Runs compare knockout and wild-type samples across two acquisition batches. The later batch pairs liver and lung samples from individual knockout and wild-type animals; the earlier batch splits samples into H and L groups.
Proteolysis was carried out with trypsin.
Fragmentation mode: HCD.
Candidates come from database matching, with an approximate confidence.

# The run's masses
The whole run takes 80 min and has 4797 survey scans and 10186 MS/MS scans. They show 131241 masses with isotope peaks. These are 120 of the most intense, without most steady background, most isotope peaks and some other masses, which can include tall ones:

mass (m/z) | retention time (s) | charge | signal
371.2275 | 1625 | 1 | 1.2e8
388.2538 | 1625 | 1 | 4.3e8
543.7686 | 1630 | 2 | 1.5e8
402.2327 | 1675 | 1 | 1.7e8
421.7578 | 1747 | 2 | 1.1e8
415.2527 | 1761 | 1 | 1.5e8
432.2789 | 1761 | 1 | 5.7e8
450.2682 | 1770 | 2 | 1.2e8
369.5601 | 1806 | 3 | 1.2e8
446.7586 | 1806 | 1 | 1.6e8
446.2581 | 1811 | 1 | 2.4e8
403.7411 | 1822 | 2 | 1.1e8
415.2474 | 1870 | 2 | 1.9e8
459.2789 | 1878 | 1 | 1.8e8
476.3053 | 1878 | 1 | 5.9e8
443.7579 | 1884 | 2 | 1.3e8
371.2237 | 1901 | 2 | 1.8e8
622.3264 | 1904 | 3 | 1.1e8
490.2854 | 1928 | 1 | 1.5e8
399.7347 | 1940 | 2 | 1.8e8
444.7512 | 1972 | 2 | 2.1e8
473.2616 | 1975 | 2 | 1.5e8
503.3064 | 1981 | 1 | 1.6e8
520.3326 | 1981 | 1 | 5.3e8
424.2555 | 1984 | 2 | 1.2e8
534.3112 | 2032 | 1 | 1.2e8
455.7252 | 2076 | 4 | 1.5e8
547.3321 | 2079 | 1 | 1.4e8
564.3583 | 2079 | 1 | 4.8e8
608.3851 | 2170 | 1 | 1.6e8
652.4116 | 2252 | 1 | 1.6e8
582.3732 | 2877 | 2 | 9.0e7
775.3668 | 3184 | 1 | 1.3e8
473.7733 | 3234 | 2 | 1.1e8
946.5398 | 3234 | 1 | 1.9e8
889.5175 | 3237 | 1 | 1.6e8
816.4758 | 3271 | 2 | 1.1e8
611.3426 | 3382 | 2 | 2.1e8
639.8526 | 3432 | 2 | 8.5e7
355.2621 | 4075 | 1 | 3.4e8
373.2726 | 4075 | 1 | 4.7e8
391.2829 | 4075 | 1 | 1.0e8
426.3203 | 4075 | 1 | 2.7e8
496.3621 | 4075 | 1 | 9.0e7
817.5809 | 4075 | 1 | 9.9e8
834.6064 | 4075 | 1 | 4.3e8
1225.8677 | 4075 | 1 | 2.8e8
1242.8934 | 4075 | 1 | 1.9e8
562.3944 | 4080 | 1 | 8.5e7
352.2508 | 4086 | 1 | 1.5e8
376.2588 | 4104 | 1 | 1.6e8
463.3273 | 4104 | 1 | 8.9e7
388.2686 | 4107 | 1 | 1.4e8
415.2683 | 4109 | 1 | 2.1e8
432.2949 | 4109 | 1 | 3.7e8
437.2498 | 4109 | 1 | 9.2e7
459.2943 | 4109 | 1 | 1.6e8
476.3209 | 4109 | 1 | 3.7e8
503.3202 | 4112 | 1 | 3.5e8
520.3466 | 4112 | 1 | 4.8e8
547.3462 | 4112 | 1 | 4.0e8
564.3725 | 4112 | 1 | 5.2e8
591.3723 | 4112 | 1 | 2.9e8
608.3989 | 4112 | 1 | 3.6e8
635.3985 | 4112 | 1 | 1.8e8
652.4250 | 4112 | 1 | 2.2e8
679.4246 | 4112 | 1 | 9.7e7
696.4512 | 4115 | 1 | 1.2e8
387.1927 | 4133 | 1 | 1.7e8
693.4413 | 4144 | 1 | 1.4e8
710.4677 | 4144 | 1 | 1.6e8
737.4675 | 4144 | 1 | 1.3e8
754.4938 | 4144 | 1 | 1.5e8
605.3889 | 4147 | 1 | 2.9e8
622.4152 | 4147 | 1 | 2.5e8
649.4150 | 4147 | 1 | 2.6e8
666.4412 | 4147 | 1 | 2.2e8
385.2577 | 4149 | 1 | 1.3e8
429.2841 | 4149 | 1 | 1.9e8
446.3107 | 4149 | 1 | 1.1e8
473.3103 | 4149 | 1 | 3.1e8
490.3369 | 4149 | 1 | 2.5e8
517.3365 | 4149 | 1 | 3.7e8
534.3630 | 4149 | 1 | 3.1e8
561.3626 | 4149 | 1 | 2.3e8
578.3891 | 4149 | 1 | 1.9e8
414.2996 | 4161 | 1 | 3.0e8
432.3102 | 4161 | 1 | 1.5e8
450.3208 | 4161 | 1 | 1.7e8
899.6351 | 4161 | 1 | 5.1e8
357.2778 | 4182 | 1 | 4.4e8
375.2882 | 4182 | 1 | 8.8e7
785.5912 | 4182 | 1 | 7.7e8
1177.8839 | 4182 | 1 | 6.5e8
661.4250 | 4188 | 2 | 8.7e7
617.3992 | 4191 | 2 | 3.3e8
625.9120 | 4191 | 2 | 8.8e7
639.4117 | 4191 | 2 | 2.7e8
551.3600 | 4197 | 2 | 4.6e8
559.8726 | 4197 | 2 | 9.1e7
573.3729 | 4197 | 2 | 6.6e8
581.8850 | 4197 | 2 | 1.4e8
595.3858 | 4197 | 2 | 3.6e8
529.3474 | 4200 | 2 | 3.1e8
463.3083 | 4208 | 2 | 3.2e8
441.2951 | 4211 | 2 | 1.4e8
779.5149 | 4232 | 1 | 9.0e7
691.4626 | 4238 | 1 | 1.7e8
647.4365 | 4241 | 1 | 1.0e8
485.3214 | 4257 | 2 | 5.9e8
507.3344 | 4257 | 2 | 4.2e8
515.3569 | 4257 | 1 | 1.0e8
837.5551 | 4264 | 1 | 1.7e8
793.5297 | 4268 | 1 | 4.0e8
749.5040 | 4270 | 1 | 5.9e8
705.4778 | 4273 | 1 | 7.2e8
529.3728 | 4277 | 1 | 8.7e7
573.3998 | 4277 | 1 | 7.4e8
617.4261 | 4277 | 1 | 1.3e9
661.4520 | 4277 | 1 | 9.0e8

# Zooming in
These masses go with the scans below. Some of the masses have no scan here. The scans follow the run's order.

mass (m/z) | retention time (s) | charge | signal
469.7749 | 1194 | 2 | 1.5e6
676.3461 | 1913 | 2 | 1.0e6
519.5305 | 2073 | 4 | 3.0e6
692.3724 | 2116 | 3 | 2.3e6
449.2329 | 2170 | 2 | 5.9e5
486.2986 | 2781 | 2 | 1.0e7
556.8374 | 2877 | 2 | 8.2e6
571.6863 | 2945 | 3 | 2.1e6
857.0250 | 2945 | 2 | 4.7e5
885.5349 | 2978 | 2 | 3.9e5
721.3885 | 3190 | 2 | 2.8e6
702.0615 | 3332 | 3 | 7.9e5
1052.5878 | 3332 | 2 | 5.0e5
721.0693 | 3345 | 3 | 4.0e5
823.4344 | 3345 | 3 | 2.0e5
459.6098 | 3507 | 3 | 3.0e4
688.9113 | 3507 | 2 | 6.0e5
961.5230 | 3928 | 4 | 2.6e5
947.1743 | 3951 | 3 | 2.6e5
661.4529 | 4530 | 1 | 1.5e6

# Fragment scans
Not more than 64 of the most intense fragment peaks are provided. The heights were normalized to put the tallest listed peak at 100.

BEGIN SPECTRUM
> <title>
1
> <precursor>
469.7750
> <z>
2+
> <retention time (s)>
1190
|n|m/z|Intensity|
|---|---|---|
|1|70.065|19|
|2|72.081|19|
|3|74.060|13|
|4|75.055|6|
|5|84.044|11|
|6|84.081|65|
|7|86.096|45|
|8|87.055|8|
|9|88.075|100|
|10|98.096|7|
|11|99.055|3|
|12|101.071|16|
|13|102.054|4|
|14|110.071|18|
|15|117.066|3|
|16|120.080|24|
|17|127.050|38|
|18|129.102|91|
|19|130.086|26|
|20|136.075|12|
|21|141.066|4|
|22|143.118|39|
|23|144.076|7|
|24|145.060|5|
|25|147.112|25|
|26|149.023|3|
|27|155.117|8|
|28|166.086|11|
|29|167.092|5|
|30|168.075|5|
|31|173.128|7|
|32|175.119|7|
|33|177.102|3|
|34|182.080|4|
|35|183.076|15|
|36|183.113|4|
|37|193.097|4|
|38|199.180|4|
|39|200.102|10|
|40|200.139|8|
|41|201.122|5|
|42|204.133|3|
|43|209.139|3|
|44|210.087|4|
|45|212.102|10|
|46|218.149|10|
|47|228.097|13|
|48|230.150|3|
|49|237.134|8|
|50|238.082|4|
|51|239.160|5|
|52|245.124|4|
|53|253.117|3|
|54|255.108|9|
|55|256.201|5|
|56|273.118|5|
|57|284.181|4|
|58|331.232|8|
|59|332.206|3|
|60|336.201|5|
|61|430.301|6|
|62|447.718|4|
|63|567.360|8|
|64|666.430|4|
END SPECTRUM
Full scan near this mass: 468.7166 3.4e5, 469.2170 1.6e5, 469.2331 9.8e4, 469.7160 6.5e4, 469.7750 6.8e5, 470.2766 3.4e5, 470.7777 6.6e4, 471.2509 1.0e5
Best match: (cam)-NTVHVLAK (prob. 70%)
Peak assignments: 72.081: Imm-V | 74.060: Imm-T | 84.081: Imm-K-NH3 | 86.096: Imm-L/I | 87.055: Imm-N | 110.071: Imm-H | 129.102: y1-H2O+ | 130.086: y1-NH3+ | 144.076: a1+ | 147.112: y1+ | 200.139: y2-H2O+ | 201.122: y2-NH3+ | 218.149: y2+ | 245.124: a2+ | 255.108: b2-H2O+ | 273.118: b2+ | 284.181: y5++ | 331.232: y3+ | 336.201: internal-VHV | 430.301: y4+ | 567.360: y5+ | 666.430: y6+

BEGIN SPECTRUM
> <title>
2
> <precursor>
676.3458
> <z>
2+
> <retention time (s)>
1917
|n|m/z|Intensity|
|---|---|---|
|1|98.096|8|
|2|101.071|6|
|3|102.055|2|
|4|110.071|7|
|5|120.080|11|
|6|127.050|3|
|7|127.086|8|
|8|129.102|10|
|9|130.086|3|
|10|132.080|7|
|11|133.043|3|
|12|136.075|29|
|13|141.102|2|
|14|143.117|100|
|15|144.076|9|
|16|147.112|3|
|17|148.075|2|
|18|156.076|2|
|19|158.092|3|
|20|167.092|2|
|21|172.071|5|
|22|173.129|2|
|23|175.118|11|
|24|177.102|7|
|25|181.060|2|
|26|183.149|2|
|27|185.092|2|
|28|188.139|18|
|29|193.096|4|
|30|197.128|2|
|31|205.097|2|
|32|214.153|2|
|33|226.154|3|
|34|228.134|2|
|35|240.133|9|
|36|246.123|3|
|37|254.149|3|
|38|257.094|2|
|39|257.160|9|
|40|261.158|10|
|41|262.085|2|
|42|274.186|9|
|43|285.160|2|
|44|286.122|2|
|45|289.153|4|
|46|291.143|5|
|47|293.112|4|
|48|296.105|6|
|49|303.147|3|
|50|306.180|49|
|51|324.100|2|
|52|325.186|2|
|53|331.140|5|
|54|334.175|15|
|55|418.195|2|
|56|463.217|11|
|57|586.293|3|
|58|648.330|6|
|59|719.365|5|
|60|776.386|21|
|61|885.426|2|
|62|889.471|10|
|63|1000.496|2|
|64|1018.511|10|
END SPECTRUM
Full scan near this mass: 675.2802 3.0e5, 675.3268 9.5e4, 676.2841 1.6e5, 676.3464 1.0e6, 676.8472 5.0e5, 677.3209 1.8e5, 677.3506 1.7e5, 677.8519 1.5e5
Best match: (cam)-LYEIGAGTSEVR (prob. 70%)
Peak assignments: 102.055: Imm-E | 136.075: Imm-Y | 143.117: a1+ | 158.092: y1-NH3+ | 175.118: y1+ | 257.160: y2-NH3+ | 274.186: y2+ | 293.112: internal-YE | 306.180: a2+ | 334.175: b2+ | 463.217: b3+ | 648.330: y6+ | 719.365: y7+ | 776.386: y8+ | 889.471: y9+ | 1000.496: y10-H2O+ | 1018.511: y10+

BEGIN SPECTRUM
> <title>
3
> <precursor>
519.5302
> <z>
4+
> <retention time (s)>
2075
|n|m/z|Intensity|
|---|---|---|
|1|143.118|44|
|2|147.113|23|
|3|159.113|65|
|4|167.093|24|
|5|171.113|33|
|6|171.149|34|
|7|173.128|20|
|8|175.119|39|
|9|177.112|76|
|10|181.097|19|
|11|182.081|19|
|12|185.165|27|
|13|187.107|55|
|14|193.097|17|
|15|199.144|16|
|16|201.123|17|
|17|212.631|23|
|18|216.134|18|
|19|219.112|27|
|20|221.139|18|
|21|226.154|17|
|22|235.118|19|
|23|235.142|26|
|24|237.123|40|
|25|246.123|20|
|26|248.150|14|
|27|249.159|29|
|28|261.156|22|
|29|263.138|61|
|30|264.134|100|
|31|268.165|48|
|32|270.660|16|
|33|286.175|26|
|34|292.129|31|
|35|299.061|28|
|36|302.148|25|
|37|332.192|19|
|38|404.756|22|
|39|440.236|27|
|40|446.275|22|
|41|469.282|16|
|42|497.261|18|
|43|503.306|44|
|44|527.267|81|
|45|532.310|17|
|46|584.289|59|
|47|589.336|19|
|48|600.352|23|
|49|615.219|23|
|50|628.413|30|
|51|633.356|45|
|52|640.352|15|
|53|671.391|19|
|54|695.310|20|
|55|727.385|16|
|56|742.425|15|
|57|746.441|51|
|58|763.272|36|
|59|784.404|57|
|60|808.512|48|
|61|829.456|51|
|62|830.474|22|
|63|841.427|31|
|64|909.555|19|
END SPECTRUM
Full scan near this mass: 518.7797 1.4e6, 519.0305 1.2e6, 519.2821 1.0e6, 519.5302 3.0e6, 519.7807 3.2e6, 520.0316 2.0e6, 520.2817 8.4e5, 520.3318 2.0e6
Best match: VSVVLGGDH(cam)SLAVGSISGHAR (prob. 30%)
Peak assignments: 159.113: a2+ | 175.119: y1+ | 187.107: b2+ | 264.134: y5++ | 268.165: b3-H2O+ | 286.175: b3+ | 440.236: y4+ | 527.267: y5+ | 640.352: y6+ | 784.404: y8+

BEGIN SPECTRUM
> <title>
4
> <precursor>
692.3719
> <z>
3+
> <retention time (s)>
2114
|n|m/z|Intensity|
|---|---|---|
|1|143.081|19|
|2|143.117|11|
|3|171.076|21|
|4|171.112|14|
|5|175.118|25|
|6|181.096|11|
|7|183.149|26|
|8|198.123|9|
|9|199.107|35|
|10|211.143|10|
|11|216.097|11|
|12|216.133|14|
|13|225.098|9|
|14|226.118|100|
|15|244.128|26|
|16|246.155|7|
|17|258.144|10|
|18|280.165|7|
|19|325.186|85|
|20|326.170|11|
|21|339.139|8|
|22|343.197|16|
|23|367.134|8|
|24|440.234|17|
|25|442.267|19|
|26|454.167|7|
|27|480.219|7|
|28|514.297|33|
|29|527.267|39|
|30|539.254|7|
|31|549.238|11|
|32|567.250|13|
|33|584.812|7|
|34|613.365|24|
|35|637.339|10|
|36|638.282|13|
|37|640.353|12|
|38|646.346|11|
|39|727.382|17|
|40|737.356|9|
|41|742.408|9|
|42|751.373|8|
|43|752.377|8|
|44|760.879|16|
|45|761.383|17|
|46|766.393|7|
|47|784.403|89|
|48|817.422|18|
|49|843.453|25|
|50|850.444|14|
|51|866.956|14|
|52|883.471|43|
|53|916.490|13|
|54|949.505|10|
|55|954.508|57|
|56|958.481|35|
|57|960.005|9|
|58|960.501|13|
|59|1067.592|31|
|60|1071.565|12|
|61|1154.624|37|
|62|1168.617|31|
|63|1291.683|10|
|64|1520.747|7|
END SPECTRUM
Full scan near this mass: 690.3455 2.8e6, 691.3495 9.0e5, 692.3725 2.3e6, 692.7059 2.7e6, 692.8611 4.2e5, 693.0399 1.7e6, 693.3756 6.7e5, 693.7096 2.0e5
Best match: (cam)-VSVVLGGDHSLAVGSISGHAR (prob. 90%)
Peak assignments: 143.117: internal-LG-CO | 171.112: internal-LG | 175.118: y1+ | 216.133: a2+ | 225.098: internal-HS | 226.118: b2-H2O+ | 244.128: b2+ | 246.155: y2+ | 258.144: internal-GSI | 325.186: b3-H2O+ | 343.197: b3+ | 367.134: internal-GGDH | 440.234: y4+ | 442.267: b4+ | 527.267: y5+ | 640.353: y6+ | 646.346: b13++ | 727.382: y7+ | 760.879: y16++ | 761.383: y16++ isotope | 766.393: y8-H2O+ | 784.403: y8+ | 817.422: y17++ | 866.956: y18++ | 883.471: y9+ | 916.490: y19++ | 954.508: y10+ | 960.005: y20++ | 960.501: y20++ isotope | 1067.592: y11+ | 1154.624: y12+ | 1520.747: y16+

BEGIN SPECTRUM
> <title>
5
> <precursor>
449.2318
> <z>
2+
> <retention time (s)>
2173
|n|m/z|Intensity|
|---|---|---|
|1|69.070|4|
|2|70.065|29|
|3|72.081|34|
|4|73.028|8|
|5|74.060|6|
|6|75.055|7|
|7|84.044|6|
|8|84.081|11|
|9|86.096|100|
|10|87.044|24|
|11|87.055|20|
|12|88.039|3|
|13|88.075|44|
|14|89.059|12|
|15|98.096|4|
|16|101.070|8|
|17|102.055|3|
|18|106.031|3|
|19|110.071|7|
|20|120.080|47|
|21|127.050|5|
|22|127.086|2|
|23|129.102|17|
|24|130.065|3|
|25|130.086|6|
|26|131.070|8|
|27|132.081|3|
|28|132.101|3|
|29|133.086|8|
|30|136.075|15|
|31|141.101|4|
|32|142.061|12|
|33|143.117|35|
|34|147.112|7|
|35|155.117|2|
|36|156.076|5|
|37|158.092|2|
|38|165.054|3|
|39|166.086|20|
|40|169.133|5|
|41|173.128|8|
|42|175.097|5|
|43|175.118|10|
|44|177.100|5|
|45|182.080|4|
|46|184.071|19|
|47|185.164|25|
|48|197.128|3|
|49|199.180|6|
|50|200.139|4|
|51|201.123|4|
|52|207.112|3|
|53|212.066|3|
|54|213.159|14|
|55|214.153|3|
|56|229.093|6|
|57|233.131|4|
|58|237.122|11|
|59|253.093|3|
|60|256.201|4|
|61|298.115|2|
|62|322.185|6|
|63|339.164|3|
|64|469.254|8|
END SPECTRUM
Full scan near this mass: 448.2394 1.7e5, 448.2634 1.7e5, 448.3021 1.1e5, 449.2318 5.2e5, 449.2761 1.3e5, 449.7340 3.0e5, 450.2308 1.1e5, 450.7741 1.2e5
Best match: (cam)-GNSLFFR (prob. 30%)
Peak assignments: 86.096: Imm-L/I | 87.055: a1+ | 120.080: Imm-F | 158.092: y1-NH3+ | 175.118: y1+ | 212.066: b2-NH3+ | 229.093: b2+ | 298.115: b3-H2O+ | 322.185: y2+ | 469.254: y3+

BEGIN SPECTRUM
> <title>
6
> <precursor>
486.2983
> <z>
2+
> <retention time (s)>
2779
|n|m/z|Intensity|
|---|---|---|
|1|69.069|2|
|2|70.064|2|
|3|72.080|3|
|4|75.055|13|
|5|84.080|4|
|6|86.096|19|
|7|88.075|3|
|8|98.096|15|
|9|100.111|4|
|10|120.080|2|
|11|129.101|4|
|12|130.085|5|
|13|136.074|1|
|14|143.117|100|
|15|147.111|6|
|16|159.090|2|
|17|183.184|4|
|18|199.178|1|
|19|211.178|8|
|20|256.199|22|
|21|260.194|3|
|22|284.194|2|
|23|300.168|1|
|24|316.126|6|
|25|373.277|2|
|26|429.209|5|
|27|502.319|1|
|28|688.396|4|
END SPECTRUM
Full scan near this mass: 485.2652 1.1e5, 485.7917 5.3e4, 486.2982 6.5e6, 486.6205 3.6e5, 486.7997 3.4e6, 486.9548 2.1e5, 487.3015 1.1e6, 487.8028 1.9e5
Best match: (cam)-LIWEILK (prob. 55%); else (cam)-IIWELIK (prob. 20%)
I/L variants: identical fragment masses.
Peak assignments under the best match: 84.080: Imm-K-NH3 | 86.096: Imm-L/I | 129.101: y1-H2O+ | 130.085: y1-NH3+ | 143.117: a1+ | 147.111: y1+ | 159.090: Imm-W | 256.199: a2+ | 260.194: y2+ | 284.194: b2+ | 300.168: internal-IW | 316.126: internal-WE | 373.277: y3+ | 429.209: internal-IWE | 502.319: y4+ | 688.396: y5+

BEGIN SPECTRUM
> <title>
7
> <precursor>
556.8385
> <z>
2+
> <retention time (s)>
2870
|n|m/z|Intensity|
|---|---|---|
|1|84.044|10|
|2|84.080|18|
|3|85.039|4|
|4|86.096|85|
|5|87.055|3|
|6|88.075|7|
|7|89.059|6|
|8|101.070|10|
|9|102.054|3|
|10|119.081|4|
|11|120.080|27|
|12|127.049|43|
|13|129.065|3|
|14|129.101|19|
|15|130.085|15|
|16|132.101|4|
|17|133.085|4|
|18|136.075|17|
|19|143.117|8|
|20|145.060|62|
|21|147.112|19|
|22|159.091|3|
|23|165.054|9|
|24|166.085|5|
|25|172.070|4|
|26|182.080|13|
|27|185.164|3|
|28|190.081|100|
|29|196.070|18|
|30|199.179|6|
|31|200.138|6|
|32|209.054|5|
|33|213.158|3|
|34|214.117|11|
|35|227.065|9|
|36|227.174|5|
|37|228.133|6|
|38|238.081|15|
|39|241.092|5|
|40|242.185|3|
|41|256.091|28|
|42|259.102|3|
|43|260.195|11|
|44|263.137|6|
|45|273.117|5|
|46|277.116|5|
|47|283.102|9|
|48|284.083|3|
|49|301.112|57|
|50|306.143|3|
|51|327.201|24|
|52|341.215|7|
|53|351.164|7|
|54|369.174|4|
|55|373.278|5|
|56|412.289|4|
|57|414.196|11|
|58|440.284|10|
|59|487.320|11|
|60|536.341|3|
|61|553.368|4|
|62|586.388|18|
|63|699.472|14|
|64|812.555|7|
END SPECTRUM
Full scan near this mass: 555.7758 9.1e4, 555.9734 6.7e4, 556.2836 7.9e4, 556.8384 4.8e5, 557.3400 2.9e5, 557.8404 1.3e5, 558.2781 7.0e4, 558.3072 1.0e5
Best match: (cam)-DQLIVNLLK (prob. 70%)
Peak assignments: 84.044: Imm-Q-NH3 | 84.080: Imm-K-NH3 | 86.096: Imm-L/I | 87.055: Imm-N | 101.070: Imm-Q | 129.101: y1-H2O+ | 130.085: y1-NH3+ | 145.060: a1+ | 147.112: y1+ | 242.185: y2-H2O+ | 260.195: y2+ | 273.117: a2+ | 283.102: b2-H2O+ | 284.083: b2-NH3+ | 301.112: b2+ | 327.201: internal-IVN | 341.215: internal-NLL | 373.278: y3+ | 414.196: b3+ | 440.284: internal-LIVN | 487.320: y4+ | 586.388: y5+ | 699.472: y6+ | 812.555: y7+

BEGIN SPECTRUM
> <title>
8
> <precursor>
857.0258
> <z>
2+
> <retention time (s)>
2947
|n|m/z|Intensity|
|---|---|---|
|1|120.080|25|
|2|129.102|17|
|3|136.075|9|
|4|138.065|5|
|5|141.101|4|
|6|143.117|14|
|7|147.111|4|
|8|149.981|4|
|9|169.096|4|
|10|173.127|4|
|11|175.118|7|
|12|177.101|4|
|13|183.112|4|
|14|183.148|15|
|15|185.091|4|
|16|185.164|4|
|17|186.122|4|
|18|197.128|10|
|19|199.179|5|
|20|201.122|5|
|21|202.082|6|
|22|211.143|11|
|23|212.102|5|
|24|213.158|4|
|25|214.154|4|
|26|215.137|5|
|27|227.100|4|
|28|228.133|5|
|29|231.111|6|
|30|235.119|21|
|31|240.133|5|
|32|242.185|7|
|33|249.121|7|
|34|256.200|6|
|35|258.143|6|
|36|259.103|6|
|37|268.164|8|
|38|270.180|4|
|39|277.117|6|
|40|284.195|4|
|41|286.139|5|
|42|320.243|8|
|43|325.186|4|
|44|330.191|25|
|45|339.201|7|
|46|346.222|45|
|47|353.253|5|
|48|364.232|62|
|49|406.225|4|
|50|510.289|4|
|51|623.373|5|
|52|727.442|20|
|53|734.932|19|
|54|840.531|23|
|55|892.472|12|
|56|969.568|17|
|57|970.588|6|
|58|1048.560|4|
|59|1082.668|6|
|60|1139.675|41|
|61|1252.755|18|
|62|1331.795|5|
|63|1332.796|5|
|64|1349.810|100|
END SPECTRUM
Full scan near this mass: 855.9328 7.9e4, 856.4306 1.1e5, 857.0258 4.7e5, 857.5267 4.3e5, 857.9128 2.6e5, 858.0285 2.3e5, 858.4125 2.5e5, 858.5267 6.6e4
Best match: LLHPLGIELPLQTLR (prob. 99%)
Peak assignments: 175.118: y1+ | 183.148: internal-PL-CO | 197.128: internal-TL-H2O | 199.179: a2+ | 211.143: internal-PL | 215.137: internal-TL | 235.119: internal-HP | 268.164: internal-PLG | 284.195: internal-LGI | 339.201: internal-PLQ | 346.222: b3-H2O+ | 364.232: b3+ | 510.289: internal-PLGIE | 623.373: internal-PLGIEL | 727.442: y6+ | 734.932: y13-H2O++ | 840.531: y7+ | 969.568: y8+ | 1139.675: y10+ | 1252.755: y11+ | 1331.795: y12-H2O+ | 1332.796: y12-H2O+ isotope | 1349.810: y12+

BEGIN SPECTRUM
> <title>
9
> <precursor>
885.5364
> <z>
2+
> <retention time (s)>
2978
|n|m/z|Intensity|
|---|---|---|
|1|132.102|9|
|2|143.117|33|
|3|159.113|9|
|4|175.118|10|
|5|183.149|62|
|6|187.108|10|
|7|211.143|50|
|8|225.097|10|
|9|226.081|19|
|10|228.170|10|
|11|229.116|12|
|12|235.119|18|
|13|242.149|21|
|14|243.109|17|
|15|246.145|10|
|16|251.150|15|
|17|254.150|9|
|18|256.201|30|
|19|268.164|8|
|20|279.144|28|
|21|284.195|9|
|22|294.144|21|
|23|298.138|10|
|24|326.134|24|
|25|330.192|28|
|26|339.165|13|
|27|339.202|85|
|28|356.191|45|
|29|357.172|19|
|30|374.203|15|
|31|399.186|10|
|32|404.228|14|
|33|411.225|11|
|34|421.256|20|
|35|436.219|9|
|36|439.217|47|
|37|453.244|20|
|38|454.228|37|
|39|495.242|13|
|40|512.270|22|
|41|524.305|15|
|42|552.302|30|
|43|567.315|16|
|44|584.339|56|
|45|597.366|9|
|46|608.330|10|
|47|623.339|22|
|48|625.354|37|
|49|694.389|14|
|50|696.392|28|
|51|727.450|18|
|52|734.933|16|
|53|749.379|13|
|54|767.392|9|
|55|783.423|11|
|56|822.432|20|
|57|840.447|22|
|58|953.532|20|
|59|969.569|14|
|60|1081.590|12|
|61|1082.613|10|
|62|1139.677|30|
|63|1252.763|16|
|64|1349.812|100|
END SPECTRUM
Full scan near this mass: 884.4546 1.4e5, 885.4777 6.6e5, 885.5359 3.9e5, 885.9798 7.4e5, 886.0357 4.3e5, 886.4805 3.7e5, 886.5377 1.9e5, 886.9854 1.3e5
Best match: (cam)-LLHPLGIELPLQTLR (prob. 35%); else LLH(cam)PLGIELPLQTLR (prob. 15%)
Same sequence; the site is what is uncertain.
Peak assignments under the best match: 143.117: a1+ | 175.118: y1+ | 256.201: a2+ | 268.164: internal-PLG | 284.195: b2+ | 339.202: internal-PLQ | 421.256: b3+ | 727.450: y6+ | 734.933: y13-H2O++ | 969.569: y8+ | 1139.677: y10+ | 1252.763: y11+ | 1349.812: y12+

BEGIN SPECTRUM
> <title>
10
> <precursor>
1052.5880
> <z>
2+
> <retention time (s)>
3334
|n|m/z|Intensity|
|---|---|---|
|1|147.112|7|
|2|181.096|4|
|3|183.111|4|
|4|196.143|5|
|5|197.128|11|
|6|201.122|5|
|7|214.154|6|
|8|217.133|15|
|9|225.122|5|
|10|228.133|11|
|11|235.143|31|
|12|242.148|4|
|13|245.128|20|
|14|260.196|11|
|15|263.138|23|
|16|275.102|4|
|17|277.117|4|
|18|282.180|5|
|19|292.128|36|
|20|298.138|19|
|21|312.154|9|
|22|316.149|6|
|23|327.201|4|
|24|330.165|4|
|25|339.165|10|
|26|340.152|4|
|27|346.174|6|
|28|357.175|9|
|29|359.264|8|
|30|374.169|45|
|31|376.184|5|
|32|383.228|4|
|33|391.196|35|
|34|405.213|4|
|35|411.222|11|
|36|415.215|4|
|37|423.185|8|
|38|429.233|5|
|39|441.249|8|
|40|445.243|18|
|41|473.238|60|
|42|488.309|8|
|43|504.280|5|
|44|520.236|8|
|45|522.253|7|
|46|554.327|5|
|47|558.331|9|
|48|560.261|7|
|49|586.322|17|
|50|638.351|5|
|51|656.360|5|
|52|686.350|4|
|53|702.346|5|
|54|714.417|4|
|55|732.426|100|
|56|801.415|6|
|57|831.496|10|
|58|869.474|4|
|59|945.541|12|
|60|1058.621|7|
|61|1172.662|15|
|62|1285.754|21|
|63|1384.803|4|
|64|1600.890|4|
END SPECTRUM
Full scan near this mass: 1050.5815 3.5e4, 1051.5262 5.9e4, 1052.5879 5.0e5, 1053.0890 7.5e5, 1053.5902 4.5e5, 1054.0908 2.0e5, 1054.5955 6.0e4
Best match: VYQIDTVINLNVPFEVIK (prob. 99%)
Peak assignments: 147.112: y1+ | 183.111: internal-TV-H2O | 197.128: internal-VP | 201.122: internal-TV | 214.154: internal-QI-CO | 228.133: internal-IN | 235.143: a2+ | 242.148: internal-QI | 245.128: b2-H2O+ | 260.196: y2+ | 263.138: b2+ | 277.117: internal-FE | 292.128: internal-YQ | 298.138: internal-DTV-H2O | 312.154: internal-IDT-H2O | 316.149: internal-DTV | 327.201: internal-VIN | 330.165: internal-IDT | 357.175: internal-QID | 359.264: y3+ | 374.169: b3-NH3+ | 376.184: internal-FEV | 391.196: b3+ | 405.213: internal-YQI | 429.233: internal-IDTV | 473.238: internal-VPFE | 488.309: y4+ | 504.280: b4+ | 520.236: internal-YQID | 586.322: internal-PFEVI | 702.346: b6-H2O+ | 714.417: y6-H2O+ | 732.426: y6+ | 801.415: b7-H2O+ | 831.496: y7+ | 945.541: y8+ | 1058.621: y9+ | 1172.662: y10+ | 1285.754: y11+ | 1384.803: y12+ | 1600.890: y14+

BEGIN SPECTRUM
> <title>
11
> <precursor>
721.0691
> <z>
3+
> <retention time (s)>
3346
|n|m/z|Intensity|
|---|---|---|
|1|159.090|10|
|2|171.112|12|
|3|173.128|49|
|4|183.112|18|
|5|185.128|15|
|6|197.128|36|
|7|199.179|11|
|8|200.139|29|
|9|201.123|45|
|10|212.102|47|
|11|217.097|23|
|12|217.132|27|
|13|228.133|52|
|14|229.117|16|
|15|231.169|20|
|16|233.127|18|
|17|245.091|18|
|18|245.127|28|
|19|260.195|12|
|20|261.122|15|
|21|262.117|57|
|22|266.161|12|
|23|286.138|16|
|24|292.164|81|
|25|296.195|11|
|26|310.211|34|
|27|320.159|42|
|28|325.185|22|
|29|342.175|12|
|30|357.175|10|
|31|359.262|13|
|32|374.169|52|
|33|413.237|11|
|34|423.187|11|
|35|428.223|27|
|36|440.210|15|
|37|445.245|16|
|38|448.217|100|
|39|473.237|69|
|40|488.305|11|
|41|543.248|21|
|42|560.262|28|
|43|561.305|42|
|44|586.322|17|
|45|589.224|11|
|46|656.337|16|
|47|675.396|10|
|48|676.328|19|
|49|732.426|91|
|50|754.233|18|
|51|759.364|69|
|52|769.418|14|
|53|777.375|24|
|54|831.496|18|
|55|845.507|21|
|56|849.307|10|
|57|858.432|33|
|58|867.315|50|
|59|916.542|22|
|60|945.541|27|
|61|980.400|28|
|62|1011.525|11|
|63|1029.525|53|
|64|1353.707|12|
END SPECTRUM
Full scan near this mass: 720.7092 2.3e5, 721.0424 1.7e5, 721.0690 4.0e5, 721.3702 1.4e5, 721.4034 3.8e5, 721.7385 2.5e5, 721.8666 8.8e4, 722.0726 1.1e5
Compared with scan 10, this peptide measures about 57.02 Da heavier. The peaks in common include that scan's y2+, y3+, y4+, y6+, y7+ and y8+. Shifted by that mass: scan 10's b2+ to 320.159, b3+ to 448.217, b4+ to 561.305.
Best match: (cam)-VYQIDTVINLNVPFEVIK (prob. 75%)
Peak assignments: 260.195: y2+ | 292.164: a2+ | 320.159: b2+ | 342.175: internal-NLN | 357.175: internal-QID | 359.262: y3+ | 374.169: internal-PFE | 448.217: b3+ | 473.237: internal-VPFE | 488.305: y4+ | 561.305: b4+ | 586.322: internal-PFEVI | 676.328: b5+ | 732.426: y6+ | 759.364: b6-H2O+ | 777.375: b6+ | 831.496: y7+ | 858.432: b7-H2O+ | 945.541: y8+

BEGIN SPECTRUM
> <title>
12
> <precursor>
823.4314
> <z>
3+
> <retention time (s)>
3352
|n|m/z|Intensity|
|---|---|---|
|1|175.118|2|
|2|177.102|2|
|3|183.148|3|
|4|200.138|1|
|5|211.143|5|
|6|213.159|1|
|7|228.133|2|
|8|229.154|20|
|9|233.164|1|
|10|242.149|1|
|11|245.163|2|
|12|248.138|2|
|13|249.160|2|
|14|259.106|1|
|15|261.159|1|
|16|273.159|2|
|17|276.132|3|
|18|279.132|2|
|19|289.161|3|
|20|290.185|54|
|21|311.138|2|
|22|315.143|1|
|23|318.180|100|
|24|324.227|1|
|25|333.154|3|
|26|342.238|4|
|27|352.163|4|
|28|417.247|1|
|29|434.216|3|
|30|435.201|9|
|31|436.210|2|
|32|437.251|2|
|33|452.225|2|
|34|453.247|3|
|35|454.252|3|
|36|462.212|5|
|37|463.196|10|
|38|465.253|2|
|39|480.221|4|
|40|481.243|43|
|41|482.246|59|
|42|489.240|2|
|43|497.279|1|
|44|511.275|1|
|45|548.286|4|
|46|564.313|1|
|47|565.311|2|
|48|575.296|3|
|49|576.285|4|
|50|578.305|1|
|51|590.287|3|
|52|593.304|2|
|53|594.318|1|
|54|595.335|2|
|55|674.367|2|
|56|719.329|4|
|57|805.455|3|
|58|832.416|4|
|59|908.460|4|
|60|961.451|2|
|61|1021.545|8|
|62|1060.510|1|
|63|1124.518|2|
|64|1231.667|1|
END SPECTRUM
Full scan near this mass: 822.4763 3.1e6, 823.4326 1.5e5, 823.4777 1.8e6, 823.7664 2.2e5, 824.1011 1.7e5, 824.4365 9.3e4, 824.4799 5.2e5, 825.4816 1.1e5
Best match: IPLH(cam)FENIPLLYEIETAENR (prob. 30%)
Peak assignments: 175.118: y1+ | 183.148: a2+ | 211.143: b2+ | 289.161: y2+ | 324.227: b3+ | 489.240: y4+ | 511.275: b8++ | 590.287: y5+ | 719.329: y6+ | 832.416: y7+ | 908.460: b7+ | 961.451: y8+ | 1021.545: b8+ | 1124.518: y9+ | 1231.667: b10+

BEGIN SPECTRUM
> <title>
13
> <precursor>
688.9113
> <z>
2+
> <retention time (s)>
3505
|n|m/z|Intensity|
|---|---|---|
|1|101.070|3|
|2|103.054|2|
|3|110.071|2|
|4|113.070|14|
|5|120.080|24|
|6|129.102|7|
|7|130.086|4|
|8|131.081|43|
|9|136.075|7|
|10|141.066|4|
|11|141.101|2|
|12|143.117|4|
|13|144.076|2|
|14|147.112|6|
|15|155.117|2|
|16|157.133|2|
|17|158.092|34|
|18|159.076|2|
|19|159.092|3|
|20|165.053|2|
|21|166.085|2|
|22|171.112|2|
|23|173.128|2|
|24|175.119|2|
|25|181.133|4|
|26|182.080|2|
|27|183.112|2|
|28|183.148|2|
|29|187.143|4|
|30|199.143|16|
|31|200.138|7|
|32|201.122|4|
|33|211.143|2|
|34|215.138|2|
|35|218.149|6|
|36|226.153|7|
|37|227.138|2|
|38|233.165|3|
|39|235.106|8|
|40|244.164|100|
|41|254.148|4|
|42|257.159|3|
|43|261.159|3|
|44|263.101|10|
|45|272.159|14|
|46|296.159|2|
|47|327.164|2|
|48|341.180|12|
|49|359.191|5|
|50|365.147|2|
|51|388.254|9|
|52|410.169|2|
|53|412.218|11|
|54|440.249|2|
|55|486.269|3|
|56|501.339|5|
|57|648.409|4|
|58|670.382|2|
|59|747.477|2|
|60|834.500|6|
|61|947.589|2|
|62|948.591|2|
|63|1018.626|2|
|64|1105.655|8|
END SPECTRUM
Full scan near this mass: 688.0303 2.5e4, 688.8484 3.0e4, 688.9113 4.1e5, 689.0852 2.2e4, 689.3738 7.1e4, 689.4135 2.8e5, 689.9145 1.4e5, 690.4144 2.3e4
Best match: (cam)-TISALSVFLGLAK (prob. 90%)
Peak assignments: 120.080: Imm-F | 129.102: y1-H2O+ | 130.086: y1-NH3+ | 131.081: a1+ | 143.117: internal-LG-CO | 147.112: y1+ | 159.076: b1+ | 171.112: internal-LG | 200.138: y2-H2O+ | 201.122: y2-NH3+ | 218.149: y2+ | 233.165: internal-FL-CO | 244.164: a2+ | 254.148: b2-H2O+ | 261.159: internal-FL | 272.159: b2+ | 341.180: b3-H2O+ | 359.191: b3+ | 388.254: y4+ | 412.218: b4-H2O+ | 501.339: y5+ | 648.409: y6+ | 747.477: y7+ | 834.500: y8+ | 947.589: y9+ | 948.591: y9+ isotope | 1018.626: y10+ | 1105.655: y11+

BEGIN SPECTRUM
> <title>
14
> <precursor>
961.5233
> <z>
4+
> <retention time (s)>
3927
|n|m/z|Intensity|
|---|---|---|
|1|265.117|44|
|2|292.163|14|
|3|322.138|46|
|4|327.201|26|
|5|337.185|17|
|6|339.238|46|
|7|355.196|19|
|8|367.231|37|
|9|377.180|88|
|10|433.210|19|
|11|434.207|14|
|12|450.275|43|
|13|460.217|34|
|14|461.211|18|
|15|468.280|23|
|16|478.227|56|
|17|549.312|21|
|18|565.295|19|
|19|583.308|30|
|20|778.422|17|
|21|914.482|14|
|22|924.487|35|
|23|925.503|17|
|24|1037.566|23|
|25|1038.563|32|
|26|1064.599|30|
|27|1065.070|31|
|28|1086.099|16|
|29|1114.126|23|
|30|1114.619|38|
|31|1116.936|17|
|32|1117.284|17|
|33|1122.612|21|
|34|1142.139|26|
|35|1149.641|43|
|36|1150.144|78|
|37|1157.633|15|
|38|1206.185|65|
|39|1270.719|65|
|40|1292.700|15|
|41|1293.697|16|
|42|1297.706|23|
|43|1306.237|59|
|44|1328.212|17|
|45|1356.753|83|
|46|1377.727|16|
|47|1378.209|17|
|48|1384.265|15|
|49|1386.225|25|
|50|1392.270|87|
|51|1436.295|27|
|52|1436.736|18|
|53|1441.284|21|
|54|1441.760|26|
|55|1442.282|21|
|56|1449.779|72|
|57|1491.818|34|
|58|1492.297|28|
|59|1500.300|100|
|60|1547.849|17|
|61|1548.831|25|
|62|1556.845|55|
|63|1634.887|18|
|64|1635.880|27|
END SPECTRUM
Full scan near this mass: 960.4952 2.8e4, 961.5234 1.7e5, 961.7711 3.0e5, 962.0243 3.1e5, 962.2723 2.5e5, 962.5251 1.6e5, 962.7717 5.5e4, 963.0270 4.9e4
Best match: no peptide assigned

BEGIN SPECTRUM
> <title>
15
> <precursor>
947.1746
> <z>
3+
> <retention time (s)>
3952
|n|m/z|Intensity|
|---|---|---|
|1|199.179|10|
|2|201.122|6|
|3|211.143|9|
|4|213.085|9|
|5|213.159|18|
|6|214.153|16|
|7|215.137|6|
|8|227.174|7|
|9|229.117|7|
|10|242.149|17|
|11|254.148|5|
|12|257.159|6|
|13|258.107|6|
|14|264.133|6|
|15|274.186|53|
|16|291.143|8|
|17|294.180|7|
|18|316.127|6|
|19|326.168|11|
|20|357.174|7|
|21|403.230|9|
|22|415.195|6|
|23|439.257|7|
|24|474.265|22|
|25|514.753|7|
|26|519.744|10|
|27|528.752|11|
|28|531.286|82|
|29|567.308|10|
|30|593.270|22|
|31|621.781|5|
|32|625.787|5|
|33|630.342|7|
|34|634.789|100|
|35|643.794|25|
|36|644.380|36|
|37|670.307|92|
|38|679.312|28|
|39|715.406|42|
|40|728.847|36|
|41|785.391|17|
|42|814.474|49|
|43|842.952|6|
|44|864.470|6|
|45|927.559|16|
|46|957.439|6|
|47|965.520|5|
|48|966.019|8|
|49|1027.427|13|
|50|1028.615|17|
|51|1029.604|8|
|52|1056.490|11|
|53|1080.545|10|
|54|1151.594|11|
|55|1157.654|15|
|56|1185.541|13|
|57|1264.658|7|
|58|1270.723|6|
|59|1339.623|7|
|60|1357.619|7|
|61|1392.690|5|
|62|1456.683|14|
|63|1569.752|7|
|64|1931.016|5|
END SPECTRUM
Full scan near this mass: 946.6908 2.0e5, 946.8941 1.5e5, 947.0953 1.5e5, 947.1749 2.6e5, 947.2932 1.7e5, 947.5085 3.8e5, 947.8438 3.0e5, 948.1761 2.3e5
Best match: IAGC(cam)LH(cam)M(ox)TVETAVLIETLVALGAEVR (prob. 30%); else (cam)-IAGC(cam)LHM(ox)TVETAVLIETLVALGAEVR (prob. 25%)
Same sequence; the site is what is uncertain.
Peak assignments under the best match: 199.179: internal-LI-CO | 201.122: internal-TV | 213.159: internal-VL | 214.153: a3+ | 215.137: internal-TL | 227.174: internal-LI | 229.117: internal-VE | 242.149: b3+ | 257.159: y2-NH3+ | 258.107: internal-GAE | 274.186: y2+ | 357.174: internal-GAEV | 403.230: y3+ | 474.265: y4+ | 519.744: b9-H2O++ | 528.752: b9++ | 531.286: y5+ | 593.270: b10++ | 634.789: b11-H2O++ | 643.794: b11++ | 670.307: b12-H2O++ | 679.312: b12++ | 715.406: y7+ | 728.847: b13++ | 785.391: b14++ | 814.474: y8+ | 927.559: y9+ | 1028.615: y10+ | 1056.490: b9+ | 1157.654: y11+ | 1185.541: b10+ | 1270.723: y12+ | 1357.619: b12+ | 1392.690: b13-CH4SO+ | 1456.683: b13+

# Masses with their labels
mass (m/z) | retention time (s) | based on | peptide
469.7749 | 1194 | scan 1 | (cam)-NTVHVLAK (uncertain)
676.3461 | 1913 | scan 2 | (cam)-LYEIGAGTSEVR (uncertain)
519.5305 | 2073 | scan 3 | VSVVLGGDH(cam)SLAVGSISGHAR (only a guess)
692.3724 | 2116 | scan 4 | (cam)-VSVVLGGDHSLAVGSISGHAR
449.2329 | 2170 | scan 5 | (cam)-GNSLFFR (only a guess)
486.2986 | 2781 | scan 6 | (cam)-LIWEILK (uncertain)
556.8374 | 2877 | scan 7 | (cam)-DQLIVNLLK (uncertain)
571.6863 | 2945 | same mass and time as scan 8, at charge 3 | LLHPLGIELPLQTLR
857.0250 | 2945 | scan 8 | LLHPLGIELPLQTLR
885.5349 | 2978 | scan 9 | (cam)-LLHPLGIELPLQTLR (only a guess)
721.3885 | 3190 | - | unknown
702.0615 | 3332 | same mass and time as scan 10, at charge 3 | VYQIDTVINLNVPFEVIK
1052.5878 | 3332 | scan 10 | VYQIDTVINLNVPFEVIK
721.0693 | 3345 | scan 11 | (cam)-VYQIDTVINLNVPFEVIK (uncertain)
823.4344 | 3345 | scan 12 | IPLH(cam)FENIPLLYEIETAENR (only a guess)
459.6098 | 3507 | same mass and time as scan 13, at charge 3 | (cam)-TISALSVFLGLAK
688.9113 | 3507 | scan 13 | (cam)-TISALSVFLGLAK
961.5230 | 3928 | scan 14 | unknown
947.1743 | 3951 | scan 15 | IAGC(cam)LH(cam)M(ox)TVETAVLIETLVALGAEVR (only a guess)
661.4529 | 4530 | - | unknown